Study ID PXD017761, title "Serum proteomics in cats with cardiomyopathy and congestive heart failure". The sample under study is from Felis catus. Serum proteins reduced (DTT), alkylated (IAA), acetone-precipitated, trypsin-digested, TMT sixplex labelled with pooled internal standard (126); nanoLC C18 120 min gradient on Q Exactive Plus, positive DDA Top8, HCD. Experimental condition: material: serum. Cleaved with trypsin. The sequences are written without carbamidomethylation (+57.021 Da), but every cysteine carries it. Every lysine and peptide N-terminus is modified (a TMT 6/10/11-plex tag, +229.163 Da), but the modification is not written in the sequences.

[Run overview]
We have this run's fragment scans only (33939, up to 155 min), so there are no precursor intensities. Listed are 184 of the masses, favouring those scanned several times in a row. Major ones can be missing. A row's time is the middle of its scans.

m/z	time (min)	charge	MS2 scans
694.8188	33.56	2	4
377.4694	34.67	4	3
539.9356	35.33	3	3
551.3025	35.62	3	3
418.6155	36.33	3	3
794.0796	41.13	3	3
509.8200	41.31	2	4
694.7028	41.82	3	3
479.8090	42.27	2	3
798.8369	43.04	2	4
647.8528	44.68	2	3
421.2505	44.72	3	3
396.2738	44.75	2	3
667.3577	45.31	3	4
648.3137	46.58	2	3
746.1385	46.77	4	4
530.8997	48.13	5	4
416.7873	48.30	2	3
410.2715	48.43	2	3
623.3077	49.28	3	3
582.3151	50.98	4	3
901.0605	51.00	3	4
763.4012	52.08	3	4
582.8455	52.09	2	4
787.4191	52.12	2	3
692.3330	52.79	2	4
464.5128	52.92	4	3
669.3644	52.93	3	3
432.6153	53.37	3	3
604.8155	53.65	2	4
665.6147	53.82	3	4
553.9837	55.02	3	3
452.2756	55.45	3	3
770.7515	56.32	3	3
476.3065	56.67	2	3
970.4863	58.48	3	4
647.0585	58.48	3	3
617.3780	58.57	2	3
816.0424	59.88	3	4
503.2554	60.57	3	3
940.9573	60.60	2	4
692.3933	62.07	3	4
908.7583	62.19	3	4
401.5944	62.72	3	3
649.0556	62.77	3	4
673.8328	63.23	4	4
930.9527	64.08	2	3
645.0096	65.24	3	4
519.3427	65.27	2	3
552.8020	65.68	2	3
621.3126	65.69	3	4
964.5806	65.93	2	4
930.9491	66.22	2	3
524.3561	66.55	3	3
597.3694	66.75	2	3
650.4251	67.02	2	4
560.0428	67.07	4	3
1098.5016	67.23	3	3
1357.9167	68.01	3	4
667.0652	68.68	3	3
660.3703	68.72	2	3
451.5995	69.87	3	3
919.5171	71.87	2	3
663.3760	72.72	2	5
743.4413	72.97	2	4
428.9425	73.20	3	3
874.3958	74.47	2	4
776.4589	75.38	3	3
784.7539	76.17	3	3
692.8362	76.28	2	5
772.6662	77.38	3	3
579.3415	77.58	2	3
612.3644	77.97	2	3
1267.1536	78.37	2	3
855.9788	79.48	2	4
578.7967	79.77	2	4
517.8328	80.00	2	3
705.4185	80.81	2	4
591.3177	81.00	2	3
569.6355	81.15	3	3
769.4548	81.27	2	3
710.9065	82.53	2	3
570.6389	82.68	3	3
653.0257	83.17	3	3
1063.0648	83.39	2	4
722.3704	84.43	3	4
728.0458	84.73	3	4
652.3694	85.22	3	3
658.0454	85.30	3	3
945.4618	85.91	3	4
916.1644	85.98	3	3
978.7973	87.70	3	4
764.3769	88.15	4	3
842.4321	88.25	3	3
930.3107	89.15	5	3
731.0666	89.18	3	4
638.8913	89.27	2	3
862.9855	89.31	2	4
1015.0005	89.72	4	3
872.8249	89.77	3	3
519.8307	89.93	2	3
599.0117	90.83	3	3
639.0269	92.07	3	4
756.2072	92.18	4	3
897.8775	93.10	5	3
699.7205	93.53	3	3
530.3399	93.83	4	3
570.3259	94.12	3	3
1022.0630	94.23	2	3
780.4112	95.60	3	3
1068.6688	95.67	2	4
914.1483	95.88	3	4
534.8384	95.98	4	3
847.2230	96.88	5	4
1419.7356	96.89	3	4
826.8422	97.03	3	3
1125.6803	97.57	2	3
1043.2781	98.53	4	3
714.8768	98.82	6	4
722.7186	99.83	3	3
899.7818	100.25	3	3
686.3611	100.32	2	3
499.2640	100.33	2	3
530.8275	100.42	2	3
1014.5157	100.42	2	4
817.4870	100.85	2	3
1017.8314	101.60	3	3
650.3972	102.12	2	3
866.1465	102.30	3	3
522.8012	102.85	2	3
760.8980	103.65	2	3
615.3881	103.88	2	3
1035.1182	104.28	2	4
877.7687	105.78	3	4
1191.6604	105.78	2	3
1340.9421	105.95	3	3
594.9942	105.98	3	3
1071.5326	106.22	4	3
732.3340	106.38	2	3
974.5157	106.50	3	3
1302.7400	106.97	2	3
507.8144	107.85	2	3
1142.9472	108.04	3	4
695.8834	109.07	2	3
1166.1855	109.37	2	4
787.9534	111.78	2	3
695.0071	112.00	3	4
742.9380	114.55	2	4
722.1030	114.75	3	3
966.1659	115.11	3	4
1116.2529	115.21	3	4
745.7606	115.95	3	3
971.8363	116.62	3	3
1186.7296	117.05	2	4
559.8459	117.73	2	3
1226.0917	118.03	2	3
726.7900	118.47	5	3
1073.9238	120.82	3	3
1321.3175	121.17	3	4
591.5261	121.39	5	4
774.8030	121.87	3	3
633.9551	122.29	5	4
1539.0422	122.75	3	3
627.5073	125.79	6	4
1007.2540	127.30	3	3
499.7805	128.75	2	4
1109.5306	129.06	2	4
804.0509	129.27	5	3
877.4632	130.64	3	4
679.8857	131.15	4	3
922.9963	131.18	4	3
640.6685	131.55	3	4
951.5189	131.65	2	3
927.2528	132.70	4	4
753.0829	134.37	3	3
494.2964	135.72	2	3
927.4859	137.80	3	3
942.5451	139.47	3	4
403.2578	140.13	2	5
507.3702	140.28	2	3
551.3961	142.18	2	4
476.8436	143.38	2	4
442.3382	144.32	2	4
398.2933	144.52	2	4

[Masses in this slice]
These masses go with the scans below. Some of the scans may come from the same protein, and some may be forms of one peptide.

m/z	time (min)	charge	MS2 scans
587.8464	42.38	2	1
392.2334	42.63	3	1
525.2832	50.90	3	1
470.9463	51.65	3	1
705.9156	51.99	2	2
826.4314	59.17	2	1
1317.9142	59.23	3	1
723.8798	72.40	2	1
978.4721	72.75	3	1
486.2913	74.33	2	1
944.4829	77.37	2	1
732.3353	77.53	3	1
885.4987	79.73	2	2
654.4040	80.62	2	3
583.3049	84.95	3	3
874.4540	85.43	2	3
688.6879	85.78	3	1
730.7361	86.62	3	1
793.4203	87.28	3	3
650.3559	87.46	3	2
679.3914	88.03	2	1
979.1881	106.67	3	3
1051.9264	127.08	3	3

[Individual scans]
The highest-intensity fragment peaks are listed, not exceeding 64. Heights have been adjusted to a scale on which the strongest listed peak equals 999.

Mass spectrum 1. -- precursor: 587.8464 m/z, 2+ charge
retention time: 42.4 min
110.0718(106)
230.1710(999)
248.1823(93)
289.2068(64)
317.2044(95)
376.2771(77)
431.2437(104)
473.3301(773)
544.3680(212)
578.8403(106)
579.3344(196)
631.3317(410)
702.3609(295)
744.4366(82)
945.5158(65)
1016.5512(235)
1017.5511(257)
Labelled peaks: 376.2771 = y1 +K; 473.3301 = y2 +P; 544.3680 = y3 +A; 744.4366 = y5 +AE; 317.2044 = b1 +S; 431.2437 = b2 +N; 631.3317 = b4 +AE; 702.3609 = b5 +A; 289.2068 = a1; 578.8403 = precursor-H2O 2+; 579.3344 = precursor-NH3 2+; 230.1710 = tag ion
Putative peptide: SNAEAPK (prob. 0.99)

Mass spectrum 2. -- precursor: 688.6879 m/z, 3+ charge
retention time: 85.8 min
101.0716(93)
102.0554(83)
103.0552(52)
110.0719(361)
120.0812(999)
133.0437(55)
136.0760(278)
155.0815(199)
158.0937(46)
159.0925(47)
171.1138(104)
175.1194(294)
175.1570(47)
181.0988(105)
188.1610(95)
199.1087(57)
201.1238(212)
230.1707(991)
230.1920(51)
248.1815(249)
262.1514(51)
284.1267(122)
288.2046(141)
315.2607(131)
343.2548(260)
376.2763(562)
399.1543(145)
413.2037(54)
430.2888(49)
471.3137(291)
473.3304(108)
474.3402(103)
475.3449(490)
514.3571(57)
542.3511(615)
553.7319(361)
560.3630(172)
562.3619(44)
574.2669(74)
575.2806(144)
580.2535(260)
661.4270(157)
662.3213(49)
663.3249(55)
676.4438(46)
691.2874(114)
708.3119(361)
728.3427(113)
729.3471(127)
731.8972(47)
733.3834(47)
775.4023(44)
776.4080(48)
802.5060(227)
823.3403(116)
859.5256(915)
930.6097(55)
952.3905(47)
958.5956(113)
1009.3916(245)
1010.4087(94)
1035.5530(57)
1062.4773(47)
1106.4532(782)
Labelled peaks: 175.1194 = y1 +R; 262.1514 = y2 +S; 580.2535 = y5 +GCT; 708.3119 = y6 +Q; 823.3403 = y7 +D; 1106.4532 = y10 +PGE; 553.7319 = y10 2+; 343.2548 = b1 +L; 471.3137 = b2 +Q; 542.3511 = b3 +A; 802.5060 = b5 +FL; 859.5256 = b6 +G; 958.5956 = b7 +V; 158.0937 = y1-NH3; 691.2874 = y6-NH3; 315.2607 = a1; 514.3571 = a3; 155.0815 = internal-PG; 171.1138 = internal-LG; 284.1267 = internal-PGE; 399.1543 = internal-PGED; 101.0716 = imm. Q; 102.0554 = imm. E; 120.0812 = imm. F; 133.0437 = imm. C(cam); 230.1707 = tag ion
Putative peptide: LQAFLGVPGEDQGCTSR (prob. 0.99)

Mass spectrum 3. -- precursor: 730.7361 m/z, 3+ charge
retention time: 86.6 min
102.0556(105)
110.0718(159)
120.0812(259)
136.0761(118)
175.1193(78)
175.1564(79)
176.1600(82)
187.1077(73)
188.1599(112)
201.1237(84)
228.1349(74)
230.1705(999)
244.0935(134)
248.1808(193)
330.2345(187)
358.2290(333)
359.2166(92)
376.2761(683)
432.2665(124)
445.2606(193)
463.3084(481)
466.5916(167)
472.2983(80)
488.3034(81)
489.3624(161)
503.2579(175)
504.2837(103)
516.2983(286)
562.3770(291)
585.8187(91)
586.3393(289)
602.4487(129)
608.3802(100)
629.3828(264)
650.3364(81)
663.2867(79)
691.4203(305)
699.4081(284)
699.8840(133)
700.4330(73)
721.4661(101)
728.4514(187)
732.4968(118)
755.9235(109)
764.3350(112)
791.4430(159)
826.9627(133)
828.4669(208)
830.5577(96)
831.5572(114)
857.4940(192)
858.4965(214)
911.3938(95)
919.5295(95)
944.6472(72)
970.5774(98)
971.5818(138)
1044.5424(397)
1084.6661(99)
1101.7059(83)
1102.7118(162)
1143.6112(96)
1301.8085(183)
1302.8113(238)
Labelled peaks: 376.2761 = y1 +K; 463.3084 = y2 +S; 562.3770 = y3 +V; 691.4203 = y4 +E; 919.5295 = y6 +DI; 359.2166 = b1 +E; 472.2983 = b2 +L; 586.3393 = b3 +N; 828.4669 = b5 +LE; 1044.5424 = b7 +TD; 1143.6112 = b8 +V; 102.0556 = imm. E; 230.1705 = tag ion
Putative peptide: ELNLETDVQDIEVSK (prob. 0.99)
Likely also present: QSALVELLK (2+, m/z 729.97): 445.2606 = b2; 489.3624 = y2; 516.2983 = b3; 602.4487 = y3; 629.3828 = b4; 728.4514 = b5; 830.5577 = y5; 857.4940 = b6; 970.5774 = b7; 1101.7059 = y8

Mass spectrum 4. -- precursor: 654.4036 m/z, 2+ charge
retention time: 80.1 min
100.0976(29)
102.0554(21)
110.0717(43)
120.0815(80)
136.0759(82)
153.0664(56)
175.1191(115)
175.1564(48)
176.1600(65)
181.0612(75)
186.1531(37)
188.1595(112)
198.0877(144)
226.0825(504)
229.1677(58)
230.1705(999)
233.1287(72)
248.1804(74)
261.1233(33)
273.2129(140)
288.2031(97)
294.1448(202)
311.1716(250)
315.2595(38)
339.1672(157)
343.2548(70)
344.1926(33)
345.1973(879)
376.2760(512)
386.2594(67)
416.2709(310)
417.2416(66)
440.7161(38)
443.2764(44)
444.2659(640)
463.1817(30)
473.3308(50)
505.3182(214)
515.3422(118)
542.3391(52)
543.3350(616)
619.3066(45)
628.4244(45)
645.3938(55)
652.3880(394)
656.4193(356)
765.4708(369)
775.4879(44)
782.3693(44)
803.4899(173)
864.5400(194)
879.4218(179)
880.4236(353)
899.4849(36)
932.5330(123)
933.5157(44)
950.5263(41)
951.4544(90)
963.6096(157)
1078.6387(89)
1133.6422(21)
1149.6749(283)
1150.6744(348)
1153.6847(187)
Labelled peaks: 376.2760 = y1 +K; 505.3182 = y2 +E; 652.3880 = y3 +F; 765.4708 = y4 +L; 864.5400 = y5 +V; 963.6096 = y6 +V; 345.1973 = b1 +D; 444.2659 = b2 +V; 543.3350 = b3 +V; 656.4193 = b4 +L; 803.4899 = b5 +F; 932.5330 = b6 +E; 416.2709 = a2; 515.3422 = a3; 628.4244 = a4; 775.4879 = a5; 645.3938 = precursor-H2O 2+; 102.0554 = imm. E; 120.0815 = imm. F; 230.1705 = tag ion
Putative peptide: DVVLFEK (prob. 0.99)

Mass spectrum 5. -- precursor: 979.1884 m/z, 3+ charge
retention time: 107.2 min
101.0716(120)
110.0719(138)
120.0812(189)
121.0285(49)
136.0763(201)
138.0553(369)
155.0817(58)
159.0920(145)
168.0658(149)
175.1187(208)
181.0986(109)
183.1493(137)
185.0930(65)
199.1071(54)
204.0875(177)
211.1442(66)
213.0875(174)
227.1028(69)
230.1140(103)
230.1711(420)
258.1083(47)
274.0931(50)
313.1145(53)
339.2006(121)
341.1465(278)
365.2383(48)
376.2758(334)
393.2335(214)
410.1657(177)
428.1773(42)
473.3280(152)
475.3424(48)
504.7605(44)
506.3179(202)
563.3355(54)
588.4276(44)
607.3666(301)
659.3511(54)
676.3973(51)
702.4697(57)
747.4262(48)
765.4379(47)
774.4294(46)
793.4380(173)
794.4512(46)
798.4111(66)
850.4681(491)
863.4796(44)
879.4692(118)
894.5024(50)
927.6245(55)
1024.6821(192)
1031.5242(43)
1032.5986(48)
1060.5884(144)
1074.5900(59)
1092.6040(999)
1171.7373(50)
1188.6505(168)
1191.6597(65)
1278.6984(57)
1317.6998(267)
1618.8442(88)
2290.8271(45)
Labelled peaks: 175.1187 = y1 +R; 676.3973 = y6; 747.4262 = y7 +A; 894.5024 = y8 +F; 1092.6040 = y10 +PT; 1191.6597 = y11 +V; 1278.6984 = y12 +S; 1618.8442 = y15 +PDQ; 393.2335 = b1 +Y; 506.3179 = b2 +L; 607.3666 = b3 +T; 793.4380 = b4 +W; 850.4681 = b5 +G; 1060.5884 = b7 +PL; 1188.6505 = b8 +Q; 1317.6998 = b9 +E; 1074.5900 = y10-H2O; 365.2383 = a1; 1032.5986 = a7; 155.0817 = internal-GP; 181.0986 = internal-PT-H2O; 183.1493 = internal-PL-CO; 185.0930 = internal-PD-CO; 199.1071 = internal-PT; 211.1442 = internal-PL; 213.0875 = internal-PD; 227.1028 = internal-EP; 230.1140 = internal-QE-CO; 258.1083 = internal-QE; 339.2006 = internal-PLQ; 341.1465 = internal-PDQ; 428.1773 = internal-PDQS; 101.0716 = imm. Q; 120.0812 = imm. F; 136.0763 = imm. Y; 159.0920 = imm. W; 230.1711 = tag ion
Putative peptide: YLTWGPLQEPDQSVPTFATTSVLR (prob. 0.99)

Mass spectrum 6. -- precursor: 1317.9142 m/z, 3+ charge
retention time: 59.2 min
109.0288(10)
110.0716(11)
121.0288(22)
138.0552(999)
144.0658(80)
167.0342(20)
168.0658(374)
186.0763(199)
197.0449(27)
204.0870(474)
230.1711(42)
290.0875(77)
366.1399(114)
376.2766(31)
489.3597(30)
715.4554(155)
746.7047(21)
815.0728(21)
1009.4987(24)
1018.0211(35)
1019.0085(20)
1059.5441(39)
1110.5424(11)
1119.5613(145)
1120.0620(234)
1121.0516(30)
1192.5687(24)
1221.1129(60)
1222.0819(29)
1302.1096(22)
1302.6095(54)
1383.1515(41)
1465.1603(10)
Labelled peaks: 376.2766 = y1 +K; 489.3597 = y2 +L; 715.4554 = y4 +PE; 138.0552 = HexNAc fragment oxonium; 144.0658 = HexNAc fragment oxonium; 168.0658 = HexNAc-2H2O oxonium; 186.0763 = HexNAc-H2O oxonium; 204.0870 = HexNAc oxonium; 366.1399 = HexHexNAc oxonium; 746.7047 = Y1 3+; 1018.0211 = Y0 2+; 1119.5613 = Y1 2+; 1192.5687 = Y1+Fuc 2+; 1221.1129 = Y2 2+; 1302.1096 = Y3 2+; 1383.1515 = Y4 2+; 110.0716 = imm. H; 230.1711 = tag ion; 1120.0620 = Y1 2+ iso1; 1302.6095 = Y3 2+ iso1
Putative peptide: GENFSCTASHPELK plus an N-glycan near 1915 Da; its composition is open, taking the precursor as the M+2 isotope peak (prob. 0.90)

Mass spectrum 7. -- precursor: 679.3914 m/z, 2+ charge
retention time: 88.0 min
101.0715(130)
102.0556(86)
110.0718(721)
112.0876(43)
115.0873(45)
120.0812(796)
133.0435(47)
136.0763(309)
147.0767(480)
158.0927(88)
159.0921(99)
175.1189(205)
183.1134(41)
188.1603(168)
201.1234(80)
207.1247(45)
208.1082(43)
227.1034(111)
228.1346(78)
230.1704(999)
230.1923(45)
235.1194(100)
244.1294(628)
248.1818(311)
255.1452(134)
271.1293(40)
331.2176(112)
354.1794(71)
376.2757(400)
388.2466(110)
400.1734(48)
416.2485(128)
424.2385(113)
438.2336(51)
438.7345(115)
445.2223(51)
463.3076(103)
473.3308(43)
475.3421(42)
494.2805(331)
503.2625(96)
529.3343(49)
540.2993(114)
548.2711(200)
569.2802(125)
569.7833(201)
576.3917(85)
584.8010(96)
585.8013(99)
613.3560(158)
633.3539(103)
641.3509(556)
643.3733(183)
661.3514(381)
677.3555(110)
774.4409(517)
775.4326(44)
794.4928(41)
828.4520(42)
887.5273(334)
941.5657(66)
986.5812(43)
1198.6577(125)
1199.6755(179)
Labelled peaks: 147.0767 = y1 +Q; 244.1294 = y2 +P; 388.2466 = b2 +SA; 548.2711 = b3 +C; 661.3514 = b4 +L; 774.4409 = b5 +L; 887.5273 = b6 +L; 986.5812 = b7 +V; 227.1034 = y2-NH3; 354.1794 = y3-H2O; 101.0715 = imm. Q; 133.0435 = imm. C(cam); 230.1704 = tag ion
Putative peptide: SACLLLVQPQ (prob. 0.99)

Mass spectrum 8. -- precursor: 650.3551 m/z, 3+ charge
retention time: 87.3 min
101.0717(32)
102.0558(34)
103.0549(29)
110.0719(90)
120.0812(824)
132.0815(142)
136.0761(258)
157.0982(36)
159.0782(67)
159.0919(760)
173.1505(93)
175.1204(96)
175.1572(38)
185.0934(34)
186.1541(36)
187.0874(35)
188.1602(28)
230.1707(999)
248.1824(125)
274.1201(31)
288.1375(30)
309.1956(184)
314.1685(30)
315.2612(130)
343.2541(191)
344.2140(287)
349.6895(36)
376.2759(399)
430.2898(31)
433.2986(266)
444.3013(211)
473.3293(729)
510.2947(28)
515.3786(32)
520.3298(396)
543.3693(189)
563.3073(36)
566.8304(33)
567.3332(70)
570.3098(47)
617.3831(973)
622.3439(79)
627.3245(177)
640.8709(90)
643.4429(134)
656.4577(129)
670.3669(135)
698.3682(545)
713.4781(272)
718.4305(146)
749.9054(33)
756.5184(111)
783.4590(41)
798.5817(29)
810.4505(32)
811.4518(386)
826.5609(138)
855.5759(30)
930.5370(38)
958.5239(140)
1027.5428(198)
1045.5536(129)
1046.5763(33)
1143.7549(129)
Labelled peaks: 376.2759 = y1 +K; 433.2986 = y2 +G; 520.3298 = y3 +S; 617.3831 = y4 +P; 309.1956 = y4 2+; 718.4305 = y5 +T; 344.2140 = b1 +N; 570.3098 = b3 +PE; 627.3245 = b4 +G; 698.3682 = b5 +A; 811.4518 = b6 +L; 958.5239 = b7 +F; 1045.5536 = b8 +S; 1027.5428 = b8-H2O; 783.4590 = a6; 157.0982 = internal-PS-CO; 185.0934 = internal-PS; 274.1201 = internal-SW; 102.0558 = imm. E; 120.0812 = imm. F; 159.0919 = imm. W; 230.1707 = tag ion
Putative peptide: NPEGALFSWTPSGK (prob. 0.99)

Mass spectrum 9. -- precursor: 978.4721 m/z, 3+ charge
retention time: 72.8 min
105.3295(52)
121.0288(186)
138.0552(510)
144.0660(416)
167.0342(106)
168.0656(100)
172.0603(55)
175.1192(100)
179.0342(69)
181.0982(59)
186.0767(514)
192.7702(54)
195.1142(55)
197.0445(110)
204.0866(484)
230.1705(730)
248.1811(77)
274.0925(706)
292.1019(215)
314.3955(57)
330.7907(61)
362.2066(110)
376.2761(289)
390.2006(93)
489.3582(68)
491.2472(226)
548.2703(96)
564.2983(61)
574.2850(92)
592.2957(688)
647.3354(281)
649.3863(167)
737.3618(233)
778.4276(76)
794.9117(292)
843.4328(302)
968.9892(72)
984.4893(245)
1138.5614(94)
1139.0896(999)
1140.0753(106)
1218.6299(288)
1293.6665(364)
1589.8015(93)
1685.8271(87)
Labelled peaks: 376.2761 = y1 +K; 489.3582 = y2 +L; 649.3863 = y3 +C; 778.4276 = y4 +E; 1293.6665 = y9; 647.3354 = y9 2+; 794.9117 = y12 2+ +PPT; 843.4328 = y13 2+ +P; 390.2006 = b1 +C; 491.2472 = b2 +T; 592.2957 = b3 +T; 984.4893 = b7; 1138.5614 = b9 +PG; 574.2850 = b3-H2O; 362.2066 = a1; 564.2983 = a3; 138.0552 = HexNAc fragment oxonium; 144.0660 = HexNAc fragment oxonium; 168.0656 = HexNAc-2H2O oxonium; 186.0767 = HexNAc-H2O oxonium; 204.0866 = HexNAc oxonium; 274.0925 = NeuAc-H2O oxonium; 292.1019 = NeuAc oxonium; 1139.0896 = Y0 2+; 230.1705 = tag ion
Putative peptide: CTTPPPTPGPTYECLK plus O-linked sugar of composition HexNAc1Hex1NeuAc1 (+656.228 Da), site not determined (prob. 0.90)

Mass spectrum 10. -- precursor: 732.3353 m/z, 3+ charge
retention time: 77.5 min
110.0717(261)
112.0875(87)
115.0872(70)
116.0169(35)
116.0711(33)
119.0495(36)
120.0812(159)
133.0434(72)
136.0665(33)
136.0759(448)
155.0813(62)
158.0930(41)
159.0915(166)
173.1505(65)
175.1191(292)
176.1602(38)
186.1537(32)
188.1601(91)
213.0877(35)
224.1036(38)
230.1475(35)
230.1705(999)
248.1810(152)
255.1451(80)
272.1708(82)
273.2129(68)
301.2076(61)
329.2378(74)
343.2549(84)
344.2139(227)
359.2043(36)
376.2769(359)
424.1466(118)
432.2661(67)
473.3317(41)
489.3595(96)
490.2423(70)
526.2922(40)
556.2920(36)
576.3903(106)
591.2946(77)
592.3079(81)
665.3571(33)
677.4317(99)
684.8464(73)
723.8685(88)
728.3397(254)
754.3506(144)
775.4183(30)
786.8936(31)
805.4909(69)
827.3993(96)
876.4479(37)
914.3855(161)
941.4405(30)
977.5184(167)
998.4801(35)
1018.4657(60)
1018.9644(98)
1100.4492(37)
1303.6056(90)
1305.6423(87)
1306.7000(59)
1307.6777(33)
Labelled peaks: 175.1191 = y1 +R; 272.1708 = y2 +P; 359.2043 = y3 +S; 490.2423 = y4 +M; 591.2946 = y5 +T; 754.3506 = y6 +Y; 914.3855 = y7 +C; 1100.4492 = y8 +W; 344.2139 = b1 +N; 556.2920 = b3 +PD; 728.3397 = b5 +GD; 827.3993 = b6 +V; 941.4405 = b7 +N; 998.4801 = b8 +G; 158.0930 = y1-NH3; 255.1451 = y2-NH3; 112.0875 = imm. R-NH3; 133.0434 = imm. C(cam); 136.0759 = imm. Y; 159.0915 = imm. W; 230.1705 = tag ion
Putative peptide: NPDGDVNGPWCYTMSPR (prob. 0.99)

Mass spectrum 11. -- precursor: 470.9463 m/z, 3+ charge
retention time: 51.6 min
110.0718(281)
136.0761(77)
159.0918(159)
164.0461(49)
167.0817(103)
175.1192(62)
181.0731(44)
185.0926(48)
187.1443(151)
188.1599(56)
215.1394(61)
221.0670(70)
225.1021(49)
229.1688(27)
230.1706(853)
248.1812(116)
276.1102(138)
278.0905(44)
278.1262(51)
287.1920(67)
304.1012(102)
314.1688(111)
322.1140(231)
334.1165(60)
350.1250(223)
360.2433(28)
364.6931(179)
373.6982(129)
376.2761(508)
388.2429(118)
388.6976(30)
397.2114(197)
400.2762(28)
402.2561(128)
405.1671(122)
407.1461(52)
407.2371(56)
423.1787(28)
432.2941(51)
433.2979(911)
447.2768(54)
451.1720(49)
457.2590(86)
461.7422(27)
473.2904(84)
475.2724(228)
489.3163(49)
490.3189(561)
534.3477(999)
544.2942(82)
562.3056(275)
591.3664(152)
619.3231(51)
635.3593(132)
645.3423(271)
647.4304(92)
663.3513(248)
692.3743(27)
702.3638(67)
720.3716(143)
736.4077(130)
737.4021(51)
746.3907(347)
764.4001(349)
Labelled peaks: 376.2761 = y1 +K; 433.2979 = y2 +G; 534.3477 = y3 +T; 647.4304 = y4 +I; 287.1920 = b1 +G; 388.2429 = b2 +T; 475.2724 = b3 +S; 562.3056 = b4 +S; 663.3513 = b5 +T; 764.4001 = b6 +T; 457.2590 = b3-H2O; 544.2942 = b4-H2O; 645.3423 = b5-H2O; 746.3907 = b6-H2O; 360.2433 = a2; 447.2768 = a3; 635.3593 = a5; 736.4077 = a6; 187.1443 = internal-TI-CO; 215.1394 = internal-TI; 230.1706 = tag ion
Putative peptide: GTSSTTITGK (prob. 0.99)

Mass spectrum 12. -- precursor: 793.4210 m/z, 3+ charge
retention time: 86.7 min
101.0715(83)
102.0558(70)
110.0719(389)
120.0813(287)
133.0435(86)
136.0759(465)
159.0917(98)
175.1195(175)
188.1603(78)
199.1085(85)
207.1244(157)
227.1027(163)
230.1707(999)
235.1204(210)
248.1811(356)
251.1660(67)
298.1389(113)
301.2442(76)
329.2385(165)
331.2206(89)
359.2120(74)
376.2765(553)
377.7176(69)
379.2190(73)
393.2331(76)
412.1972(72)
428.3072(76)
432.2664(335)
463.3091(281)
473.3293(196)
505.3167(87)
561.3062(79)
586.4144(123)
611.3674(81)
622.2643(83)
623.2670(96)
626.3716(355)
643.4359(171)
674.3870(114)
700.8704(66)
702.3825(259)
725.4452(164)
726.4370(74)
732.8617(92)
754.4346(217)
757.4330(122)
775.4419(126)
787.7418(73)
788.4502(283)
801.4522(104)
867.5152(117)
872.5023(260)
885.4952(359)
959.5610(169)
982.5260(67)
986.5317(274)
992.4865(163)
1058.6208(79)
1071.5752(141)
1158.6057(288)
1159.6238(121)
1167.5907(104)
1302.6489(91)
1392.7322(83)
Labelled peaks: 175.1195 = y1 +R; 788.4502 = y6; 885.4952 = y7 +P; 1071.5752 = y8 +W; 1158.6057 = y9 +S; 1392.7322 = y11 +PH; 329.2385 = b1 +V; 428.3072 = b2 +V; 702.3825 = b5 +GGC; 801.4522 = b6 +V; 986.5317 = b8 +AN; 301.2442 = a1; 674.3870 = a5; 787.7418 = precursor-NH3 3+; 412.1972 = internal-PWQ; 101.0715 = imm. Q; 110.0719 = imm. H; 133.0435 = imm. C(cam); 159.0917 = imm. W; 230.1707 = tag ion
Putative peptide: VVGGCVANPHSWPWQVSLR (prob. 0.99)
Likely also present: TTPPQLDSDGTYFVYSK (3+, m/z 793.08): 376.2765 = y1; 432.2664 = b2; 463.3091 = y2; 626.3716 = b4; 725.4452 = y4; 754.4346 = b5; 867.5152 = b6

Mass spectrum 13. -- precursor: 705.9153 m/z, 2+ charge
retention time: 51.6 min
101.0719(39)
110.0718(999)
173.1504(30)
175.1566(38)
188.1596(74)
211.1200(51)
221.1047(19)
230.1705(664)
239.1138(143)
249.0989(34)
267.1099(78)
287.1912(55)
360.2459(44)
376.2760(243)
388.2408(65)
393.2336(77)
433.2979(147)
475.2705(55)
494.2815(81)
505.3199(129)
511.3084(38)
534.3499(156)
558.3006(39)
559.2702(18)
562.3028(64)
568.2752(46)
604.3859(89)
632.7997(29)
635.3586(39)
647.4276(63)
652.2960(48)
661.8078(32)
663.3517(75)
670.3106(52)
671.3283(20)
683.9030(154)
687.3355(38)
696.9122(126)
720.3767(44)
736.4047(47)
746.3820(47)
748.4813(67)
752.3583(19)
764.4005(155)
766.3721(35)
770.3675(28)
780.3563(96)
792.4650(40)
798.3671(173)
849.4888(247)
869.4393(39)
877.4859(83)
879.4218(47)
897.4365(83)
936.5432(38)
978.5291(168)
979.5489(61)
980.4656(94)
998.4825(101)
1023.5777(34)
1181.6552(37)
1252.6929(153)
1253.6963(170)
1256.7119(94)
The same neutral mass as scan 11, at another charge and at about the same time. The peaks in common include that scan's b3, b4, b5, b6, y1, y2, y3 and y4.
Labelled peaks: 376.2760 = y1 +K; 433.2979 = y2 +G; 534.3499 = y3 +T; 647.4276 = y4 +I; 748.4813 = y5 +T; 936.5432 = y7 +ST; 1023.5777 = y8 +S; 287.1912 = b1 +G; 388.2408 = b2 +T; 475.2705 = b3 +S; 562.3028 = b4 +S; 663.3517 = b5 +T; 764.4005 = b6 +T; 877.4859 = b7 +I; 978.5291 = b8 +T; 746.3820 = b6-H2O; 360.2459 = a2; 635.3586 = a5; 736.4047 = a6; 849.4888 = a7; 696.9122 = precursor-H2O 2+; 230.1705 = tag ion
Putative peptide: GTSSTTITGK (prob. 0.99)

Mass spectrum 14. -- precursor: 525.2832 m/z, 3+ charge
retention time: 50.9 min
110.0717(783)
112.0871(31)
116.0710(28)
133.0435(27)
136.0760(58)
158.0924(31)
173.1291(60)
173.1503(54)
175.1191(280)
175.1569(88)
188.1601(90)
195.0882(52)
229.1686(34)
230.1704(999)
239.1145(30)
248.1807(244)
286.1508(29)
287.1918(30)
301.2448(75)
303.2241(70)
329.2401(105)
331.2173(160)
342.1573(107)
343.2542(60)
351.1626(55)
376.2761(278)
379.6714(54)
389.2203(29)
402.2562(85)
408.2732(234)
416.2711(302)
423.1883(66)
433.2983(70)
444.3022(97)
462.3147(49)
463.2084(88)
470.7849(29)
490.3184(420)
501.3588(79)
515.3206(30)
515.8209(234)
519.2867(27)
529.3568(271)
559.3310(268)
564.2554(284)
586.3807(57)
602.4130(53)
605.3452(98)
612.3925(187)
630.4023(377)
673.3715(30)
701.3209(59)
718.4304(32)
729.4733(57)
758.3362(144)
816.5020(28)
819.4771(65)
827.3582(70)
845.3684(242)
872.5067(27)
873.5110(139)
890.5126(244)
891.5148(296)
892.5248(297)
Labelled peaks: 175.1191 = y1 +R; 463.2084 = y3 +CQ; 564.2554 = y4 +T; 701.3209 = y5 +H; 351.1626 = y5 2+; 758.3362 = y6 +G; 379.6714 = y6 2+; 845.3684 = y7 +S; 423.1883 = y7 2+; 329.2401 = b1 +V; 416.2711 = b2 +S; 529.3568 = b3 +L; 630.4023 = b4 +T; 729.4733 = b5 +V; 816.5020 = b6 +S; 158.0924 = y1-NH3; 286.1508 = y2-NH3; 342.1573 = y5-H2O 2+; 827.3582 = y7-H2O; 612.3925 = b4-H2O; 301.2448 = a1; 501.3588 = a3; 195.0882 = internal-GH; 239.1145 = internal-HT; 110.0717 = imm. H; 112.0871 = imm. R-NH3; 133.0435 = imm. C(cam); 230.1704 = tag ion
Putative peptide: VSLTVSGHTCQR (prob. 0.99)

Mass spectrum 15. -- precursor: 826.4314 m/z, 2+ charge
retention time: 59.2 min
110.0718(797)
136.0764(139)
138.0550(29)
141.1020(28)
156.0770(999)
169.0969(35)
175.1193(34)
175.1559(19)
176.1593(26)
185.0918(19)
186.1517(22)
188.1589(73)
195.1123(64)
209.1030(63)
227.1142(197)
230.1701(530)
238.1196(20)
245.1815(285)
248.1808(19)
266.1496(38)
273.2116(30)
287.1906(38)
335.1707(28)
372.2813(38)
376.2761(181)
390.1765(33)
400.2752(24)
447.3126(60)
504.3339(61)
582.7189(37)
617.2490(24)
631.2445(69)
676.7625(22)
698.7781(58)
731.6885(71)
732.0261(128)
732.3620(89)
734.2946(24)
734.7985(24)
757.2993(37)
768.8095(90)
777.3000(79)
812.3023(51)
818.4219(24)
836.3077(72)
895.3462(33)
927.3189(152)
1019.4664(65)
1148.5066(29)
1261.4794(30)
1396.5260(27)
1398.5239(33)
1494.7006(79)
Labelled peaks: 376.2761 = y1 +K; 504.3339 = y2 +Q; 287.1906 = b1 +G; 400.2752 = b2 +L; 1019.4664 = b7; 1148.5066 = b8 +E; 372.2813 = a2; 230.1701 = tag ion
Putative peptide: GLACEQMEQK (prob. 0.90)

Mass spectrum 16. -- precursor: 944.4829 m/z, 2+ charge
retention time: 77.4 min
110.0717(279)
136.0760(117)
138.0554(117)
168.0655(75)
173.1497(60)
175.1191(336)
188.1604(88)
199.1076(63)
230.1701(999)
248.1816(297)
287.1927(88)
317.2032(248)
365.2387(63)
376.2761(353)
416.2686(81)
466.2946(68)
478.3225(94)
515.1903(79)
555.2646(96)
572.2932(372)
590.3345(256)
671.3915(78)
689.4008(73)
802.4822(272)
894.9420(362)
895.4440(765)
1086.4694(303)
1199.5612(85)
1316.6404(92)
Labelled peaks: 175.1191 = y1 +R; 572.2932 = y4 +PWN; 1086.4694 = y9; 1199.5612 = y10 +L; 317.2032 = b1 +S; 416.2686 = b2 +V; 590.3345 = b4 +SS; 689.4008 = b5 +V; 802.4822 = b6 +L; 555.2646 = y4-NH3; 671.3915 = b5-H2O; 515.1903 = internal-PGCAE; 230.1701 = tag ion
Putative peptide: SVSSVLPGCAEPWNR (prob. 0.99)

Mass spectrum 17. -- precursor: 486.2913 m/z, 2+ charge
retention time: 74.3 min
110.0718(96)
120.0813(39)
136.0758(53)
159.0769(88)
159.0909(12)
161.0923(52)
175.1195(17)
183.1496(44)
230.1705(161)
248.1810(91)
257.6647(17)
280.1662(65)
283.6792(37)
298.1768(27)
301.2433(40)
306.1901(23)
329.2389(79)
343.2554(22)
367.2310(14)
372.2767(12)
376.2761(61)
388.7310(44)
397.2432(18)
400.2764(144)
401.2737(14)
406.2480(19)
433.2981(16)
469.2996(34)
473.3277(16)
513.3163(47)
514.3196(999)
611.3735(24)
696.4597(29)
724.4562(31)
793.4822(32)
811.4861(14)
Labelled peaks: 161.0923 = y2 +AA; 329.2389 = b1 +V; 400.2764 = b2 +A; 514.3196 = b3 +N; 611.3735 = b4 +P; 724.4562 = b5 +L; 811.4861 = b6 +S; 793.4822 = b6-H2O; 301.2433 = a1; 696.4597 = a5; 159.0769 = internal-SA; 280.1662 = internal-PLS-H2O; 298.1768 = internal-PLS; 230.1705 = tag ion
Putative peptide: VANPLSAA (prob. 0.99)

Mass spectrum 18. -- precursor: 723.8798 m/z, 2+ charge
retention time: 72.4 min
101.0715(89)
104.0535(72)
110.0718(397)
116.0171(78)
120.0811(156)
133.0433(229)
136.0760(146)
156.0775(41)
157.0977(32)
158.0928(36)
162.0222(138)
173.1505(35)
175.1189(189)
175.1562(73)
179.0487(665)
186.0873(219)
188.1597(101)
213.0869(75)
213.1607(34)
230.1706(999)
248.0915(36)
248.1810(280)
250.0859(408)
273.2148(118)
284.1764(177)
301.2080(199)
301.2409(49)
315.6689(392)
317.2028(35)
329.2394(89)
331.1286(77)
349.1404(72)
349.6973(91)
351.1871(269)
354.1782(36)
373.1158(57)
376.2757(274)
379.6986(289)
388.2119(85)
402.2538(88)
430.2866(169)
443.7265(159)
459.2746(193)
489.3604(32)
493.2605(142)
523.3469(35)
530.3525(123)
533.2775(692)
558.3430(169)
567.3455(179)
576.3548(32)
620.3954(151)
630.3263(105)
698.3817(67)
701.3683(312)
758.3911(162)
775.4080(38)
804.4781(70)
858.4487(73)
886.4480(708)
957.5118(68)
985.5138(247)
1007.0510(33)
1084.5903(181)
Labelled peaks: 179.0487 = y1 +C; 250.0859 = y2 +A; 533.2775 = b3 +TSD; 630.3263 = b4 +P; 701.3683 = b5 +A; 758.3911 = b6 +G; 886.4480 = b7 +Q; 985.5138 = b8 +V; 1084.5903 = b9 +V; 858.4487 = a7; 354.1782 = internal-PAGQ; 101.0715 = imm. Q; 133.0433 = imm. C(cam); 230.1706 = tag ion
Putative peptide: TSDPAGQVVIAC (prob. 0.99)

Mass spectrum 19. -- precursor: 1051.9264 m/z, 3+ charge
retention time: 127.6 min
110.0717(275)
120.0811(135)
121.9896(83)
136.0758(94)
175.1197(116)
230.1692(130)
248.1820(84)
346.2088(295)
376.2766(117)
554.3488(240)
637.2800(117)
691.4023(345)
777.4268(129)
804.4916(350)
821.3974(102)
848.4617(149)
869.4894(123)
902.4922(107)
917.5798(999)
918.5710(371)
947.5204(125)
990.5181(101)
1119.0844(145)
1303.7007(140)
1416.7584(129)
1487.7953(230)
Labelled peaks: 175.1197 = y1 +R; 848.4617 = y7; 947.5204 = y8 +V; 1303.7007 = y11 +NEL; 1487.7953 = y13 +AL; 1119.0844 = y20 2+; 554.3488 = b3 +PQV; 691.4023 = b4 +H; 346.2088 = b4 2+; 804.4916 = b5 +L; 917.5798 = b6 +L; 777.4268 = b12 2+; 869.4894 = b14 2+ +LA; 637.2800 = internal-PPPSEE; 110.0717 = imm. H; 230.1692 = tag ion
Putative peptide: PQVHLLPPPSEELALNELVSLTCLVR (prob. 0.90)

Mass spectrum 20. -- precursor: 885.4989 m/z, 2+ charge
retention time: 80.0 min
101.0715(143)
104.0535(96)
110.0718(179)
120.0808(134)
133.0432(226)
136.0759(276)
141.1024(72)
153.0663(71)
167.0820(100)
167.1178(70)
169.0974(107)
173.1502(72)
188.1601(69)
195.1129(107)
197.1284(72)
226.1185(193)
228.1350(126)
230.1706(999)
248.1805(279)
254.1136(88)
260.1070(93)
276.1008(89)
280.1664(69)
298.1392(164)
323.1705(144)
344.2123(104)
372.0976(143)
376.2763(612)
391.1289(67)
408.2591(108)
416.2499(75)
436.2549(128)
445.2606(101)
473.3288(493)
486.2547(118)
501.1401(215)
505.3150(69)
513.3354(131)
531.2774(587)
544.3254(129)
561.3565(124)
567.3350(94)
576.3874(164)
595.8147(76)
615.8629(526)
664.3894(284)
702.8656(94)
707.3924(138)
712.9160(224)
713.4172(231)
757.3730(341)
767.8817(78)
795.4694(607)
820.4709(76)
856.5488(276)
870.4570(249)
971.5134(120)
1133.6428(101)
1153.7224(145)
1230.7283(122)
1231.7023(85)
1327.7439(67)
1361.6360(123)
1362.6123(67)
Labelled peaks: 376.2763 = y1 +K; 576.3874 = y3 +SL; 344.2123 = b1 +N; 445.2606 = b2 +T; 544.3254 = b3 +V; 707.3924 = b4 +Y; 820.4709 = b5 +L; 101.0715 = imm. Q; 104.0535 = imm. M; 136.0759 = imm. Y; 230.1706 = tag ion
Putative peptide: NTVYLQMN(+0.98)SLK (prob. 0.70) / NTVYLQ(+0.98)MNSLK (prob. 0.05)
The doubt is over which residue is modified.

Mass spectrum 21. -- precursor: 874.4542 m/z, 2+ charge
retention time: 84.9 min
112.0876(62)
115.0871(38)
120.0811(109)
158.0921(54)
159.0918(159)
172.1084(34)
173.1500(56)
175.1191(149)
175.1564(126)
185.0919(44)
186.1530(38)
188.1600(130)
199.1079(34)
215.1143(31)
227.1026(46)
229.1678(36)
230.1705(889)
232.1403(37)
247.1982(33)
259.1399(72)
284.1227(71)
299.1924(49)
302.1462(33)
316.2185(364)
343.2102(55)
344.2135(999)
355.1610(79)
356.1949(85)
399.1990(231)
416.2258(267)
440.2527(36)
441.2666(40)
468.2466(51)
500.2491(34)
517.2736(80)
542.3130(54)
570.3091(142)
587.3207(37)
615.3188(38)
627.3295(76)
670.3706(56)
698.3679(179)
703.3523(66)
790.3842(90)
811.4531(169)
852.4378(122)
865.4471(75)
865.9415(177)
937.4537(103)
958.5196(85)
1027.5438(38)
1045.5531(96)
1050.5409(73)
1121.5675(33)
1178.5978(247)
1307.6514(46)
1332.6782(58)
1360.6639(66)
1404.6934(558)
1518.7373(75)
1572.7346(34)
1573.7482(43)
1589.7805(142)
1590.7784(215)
Labelled peaks: 175.1191 = y1 +R; 232.1403 = y2 +G; 416.2258 = y4 +PS; 517.2736 = y5 +T; 703.3523 = y6 +W; 790.3842 = y7 +S; 937.4537 = y8 +F; 1050.5409 = y9 +L; 1121.5675 = y10 +A; 1178.5978 = y11 +G; 1404.6934 = y13 +PE; 344.2135 = b1 +N; 441.2666 = b2 +P; 570.3091 = b3 +E; 627.3295 = b4 +G; 698.3679 = b5 +A; 811.4531 = b6 +L; 958.5196 = b7 +F; 1045.5531 = b8 +S; 1332.6782 = b10 +WT; 158.0921 = y1-NH3; 215.1143 = y2-NH3; 302.1462 = y3-NH3; 399.1990 = y4-NH3; 500.2491 = y5-NH3; 1027.5438 = b8-H2O; 316.2185 = a1; 542.3130 = a3; 670.3706 = a5; 865.4471 = precursor-H2O 2+; 865.9415 = precursor-NH3 2+; 185.0919 = internal-PS; 199.1079 = internal-TP; 227.1026 = internal-PE; 284.1227 = internal-PEG; 355.1610 = internal-PEGA; 468.2466 = internal-PEGAL; 615.3188 = internal-PEGALF; 112.0876 = imm. R-NH3; 120.0811 = imm. F; 159.0918 = imm. W; 230.1705 = tag ion
Putative peptide: NPEGALFSWTPSGR (prob. 0.99)

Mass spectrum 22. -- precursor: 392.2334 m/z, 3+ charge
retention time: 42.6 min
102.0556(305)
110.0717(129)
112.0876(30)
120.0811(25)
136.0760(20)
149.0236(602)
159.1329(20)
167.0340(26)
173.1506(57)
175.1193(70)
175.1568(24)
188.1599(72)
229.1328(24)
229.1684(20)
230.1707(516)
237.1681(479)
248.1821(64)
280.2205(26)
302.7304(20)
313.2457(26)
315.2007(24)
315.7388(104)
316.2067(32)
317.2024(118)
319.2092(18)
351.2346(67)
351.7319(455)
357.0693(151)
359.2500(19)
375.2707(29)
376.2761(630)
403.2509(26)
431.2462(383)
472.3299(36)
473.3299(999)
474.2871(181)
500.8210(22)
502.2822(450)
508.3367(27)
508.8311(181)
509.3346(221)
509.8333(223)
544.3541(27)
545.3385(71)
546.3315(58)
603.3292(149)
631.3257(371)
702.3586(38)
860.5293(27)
Same neutral mass as scan 1, at another charge and at about the same time. Shared peaks include that scan's b1, b2, b4, b5, y1 and y2.
Labelled peaks: 376.2761 = y1 +K; 473.3299 = y2 +P; 237.1681 = y2 2+; 317.2024 = b1 +S; 431.2462 = b2 +N; 502.2822 = b3 +A; 631.3257 = b4 +E; 702.3586 = b5 +A; 359.2500 = y1-NH3; 403.2509 = a2; 474.2871 = a3; 603.3292 = a4; 102.0556 = imm. E; 230.1707 = tag ion
Putative peptide: SNAEAPK (prob. 0.99)

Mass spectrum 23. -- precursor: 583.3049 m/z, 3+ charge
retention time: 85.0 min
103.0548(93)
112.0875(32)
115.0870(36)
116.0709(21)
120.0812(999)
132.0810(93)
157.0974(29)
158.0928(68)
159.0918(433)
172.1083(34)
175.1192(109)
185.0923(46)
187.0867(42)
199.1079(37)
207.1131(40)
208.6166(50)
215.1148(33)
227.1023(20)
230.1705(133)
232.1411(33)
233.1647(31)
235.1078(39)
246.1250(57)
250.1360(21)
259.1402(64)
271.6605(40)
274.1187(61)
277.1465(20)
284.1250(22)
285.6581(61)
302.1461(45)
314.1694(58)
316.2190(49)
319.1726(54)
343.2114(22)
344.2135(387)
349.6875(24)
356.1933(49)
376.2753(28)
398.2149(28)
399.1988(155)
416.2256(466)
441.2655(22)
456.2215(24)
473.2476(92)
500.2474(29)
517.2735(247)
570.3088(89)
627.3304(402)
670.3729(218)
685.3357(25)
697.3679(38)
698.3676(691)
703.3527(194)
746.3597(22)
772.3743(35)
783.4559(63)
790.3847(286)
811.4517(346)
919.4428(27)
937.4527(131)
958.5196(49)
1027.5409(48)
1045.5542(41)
The same neutral mass as scan 21, at another charge and at about the same time. Shared peaks include scan 21's b8, y1, y2, y4, y5, y6, y7 and y8.
Labelled peaks: 175.1192 = y1 +R; 232.1411 = y2 +G; 319.1726 = y3 +S; 416.2256 = y4 +P; 208.6166 = y4 2+; 517.2735 = y5 +T; 259.1402 = y5 2+; 703.3527 = y6 +W; 790.3847 = y7 +S; 937.4527 = y8 +F; 344.2135 = b1 +N; 441.2655 = b2 +P; 570.3088 = b3 +E; 627.3304 = b4 +G; 698.3676 = b5 +A; 811.4517 = b6 +L; 958.5196 = b7 +F; 1045.5542 = b8 +S; 158.0928 = y1-NH3; 215.1148 = y2-NH3; 302.1461 = y3-NH3; 398.2149 = y4-H2O; 399.1988 = y4-NH3; 500.2474 = y5-NH3; 250.1360 = y5-H2O 2+; 685.3357 = y6-H2O; 772.3743 = y7-H2O; 919.4428 = y8-H2O; 1027.5409 = b8-H2O; 316.2190 = a1; 670.3729 = a5; 783.4559 = a6; 157.0974 = internal-PS-CO; 185.0923 = internal-PS; 199.1079 = internal-TP; 207.1131 = internal-FS-CO; 227.1023 = internal-PE; 235.1078 = internal-FS; 246.1250 = internal-SW-CO; 274.1187 = internal-SW; 284.1250 = internal-PEG; 112.0875 = imm. R-NH3; 120.0812 = imm. F; 159.0918 = imm. W; 230.1705 = tag ion
Putative peptide: NPEGALFSWTPSGR (prob. 0.99)

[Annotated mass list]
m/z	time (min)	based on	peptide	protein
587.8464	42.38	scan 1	SNAEAPK	AGT
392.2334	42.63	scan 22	SNAEAPK	AGT
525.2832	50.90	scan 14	VSLTVSGHTCQR	PLG
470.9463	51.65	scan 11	GTSSTTITGK	PLG
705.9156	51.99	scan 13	GTSSTTITGK	PLG
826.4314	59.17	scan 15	GLACEQMEQK	C8A
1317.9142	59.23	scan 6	GENFSCTASHPELK plus an N-glycan near 1915 Da; its composition is open, taking the precursor as the M+2 isotope peak	IgA constant region (A0A291NGR1)
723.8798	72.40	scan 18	TSDPAGQVVIAC	IgA constant region (A0A291NGR1)
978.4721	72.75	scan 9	CTTPPPTPGPTYECLK with O-linked sugar of composition HexNAc1Hex1NeuAc1 (+656.228 Da) (unlocalised)	PLG
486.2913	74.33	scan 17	VANPLSAA	AGT
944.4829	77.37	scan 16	SVSSVLPGCAEPWNR	IgA constant region (A0A291NGR1)
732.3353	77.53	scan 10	NPDGDVNGPWCYTMSPR	PLG
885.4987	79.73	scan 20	NTVYLQMN(+0.98)SLK (uncertain)	IgH variable region (A0A291NGX5), if the peptide is right
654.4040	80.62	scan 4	DVVLFEK	PLG
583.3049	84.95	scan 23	NPEGALFSWTPSGR	IgA constant region (A0A291NGR1)
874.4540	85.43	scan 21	NPEGALFSWTPSGR	IgA constant region (A0A291NGR1)
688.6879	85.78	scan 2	LQAFLGVPGEDQGCTSR	AGT
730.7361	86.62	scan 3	ELNLETDVQDIEVSK	PLG
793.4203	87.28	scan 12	VVGGCVANPHSWPWQVSLR	PLG
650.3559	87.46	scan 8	NPEGALFSWTPSGK	a variant or close relative of IgA constant region (A0A291NGR1)
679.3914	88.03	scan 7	SACLLLVQPQ	AGT
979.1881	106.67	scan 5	YLTWGPLQEPDQSVPTFATTSVLR	IgA constant region (A0A291NGR1)
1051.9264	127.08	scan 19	PQVHLLPPPSEELALNELVSLTCLVR	IgA constant region (A0A291NGR1)

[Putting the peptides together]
- Scans 1, 2, 7, 17 and 22: 4 peptides of Angiotensinogen (AGT, A0ABI7XUA2). These scans cover residues 48-54, 149-165, 331-340 and 471-478 of its 478 residues.
- Scans 3, 4, 9, 10, 11, 12, 13 and 14: 7 peptides of Plasminogen (PLG, A0ABI7ZLQ3). These scans cover residues 90-96, 262-277, 287-298, 389-398, 535-551, 583-601 and 644-658 of its 812 residues.
- Scans 5, 6, 8, 16, 18, 19, 21 and 23: 7 peptides of IgA constant region (A0A291NGR1) or of its close relatives.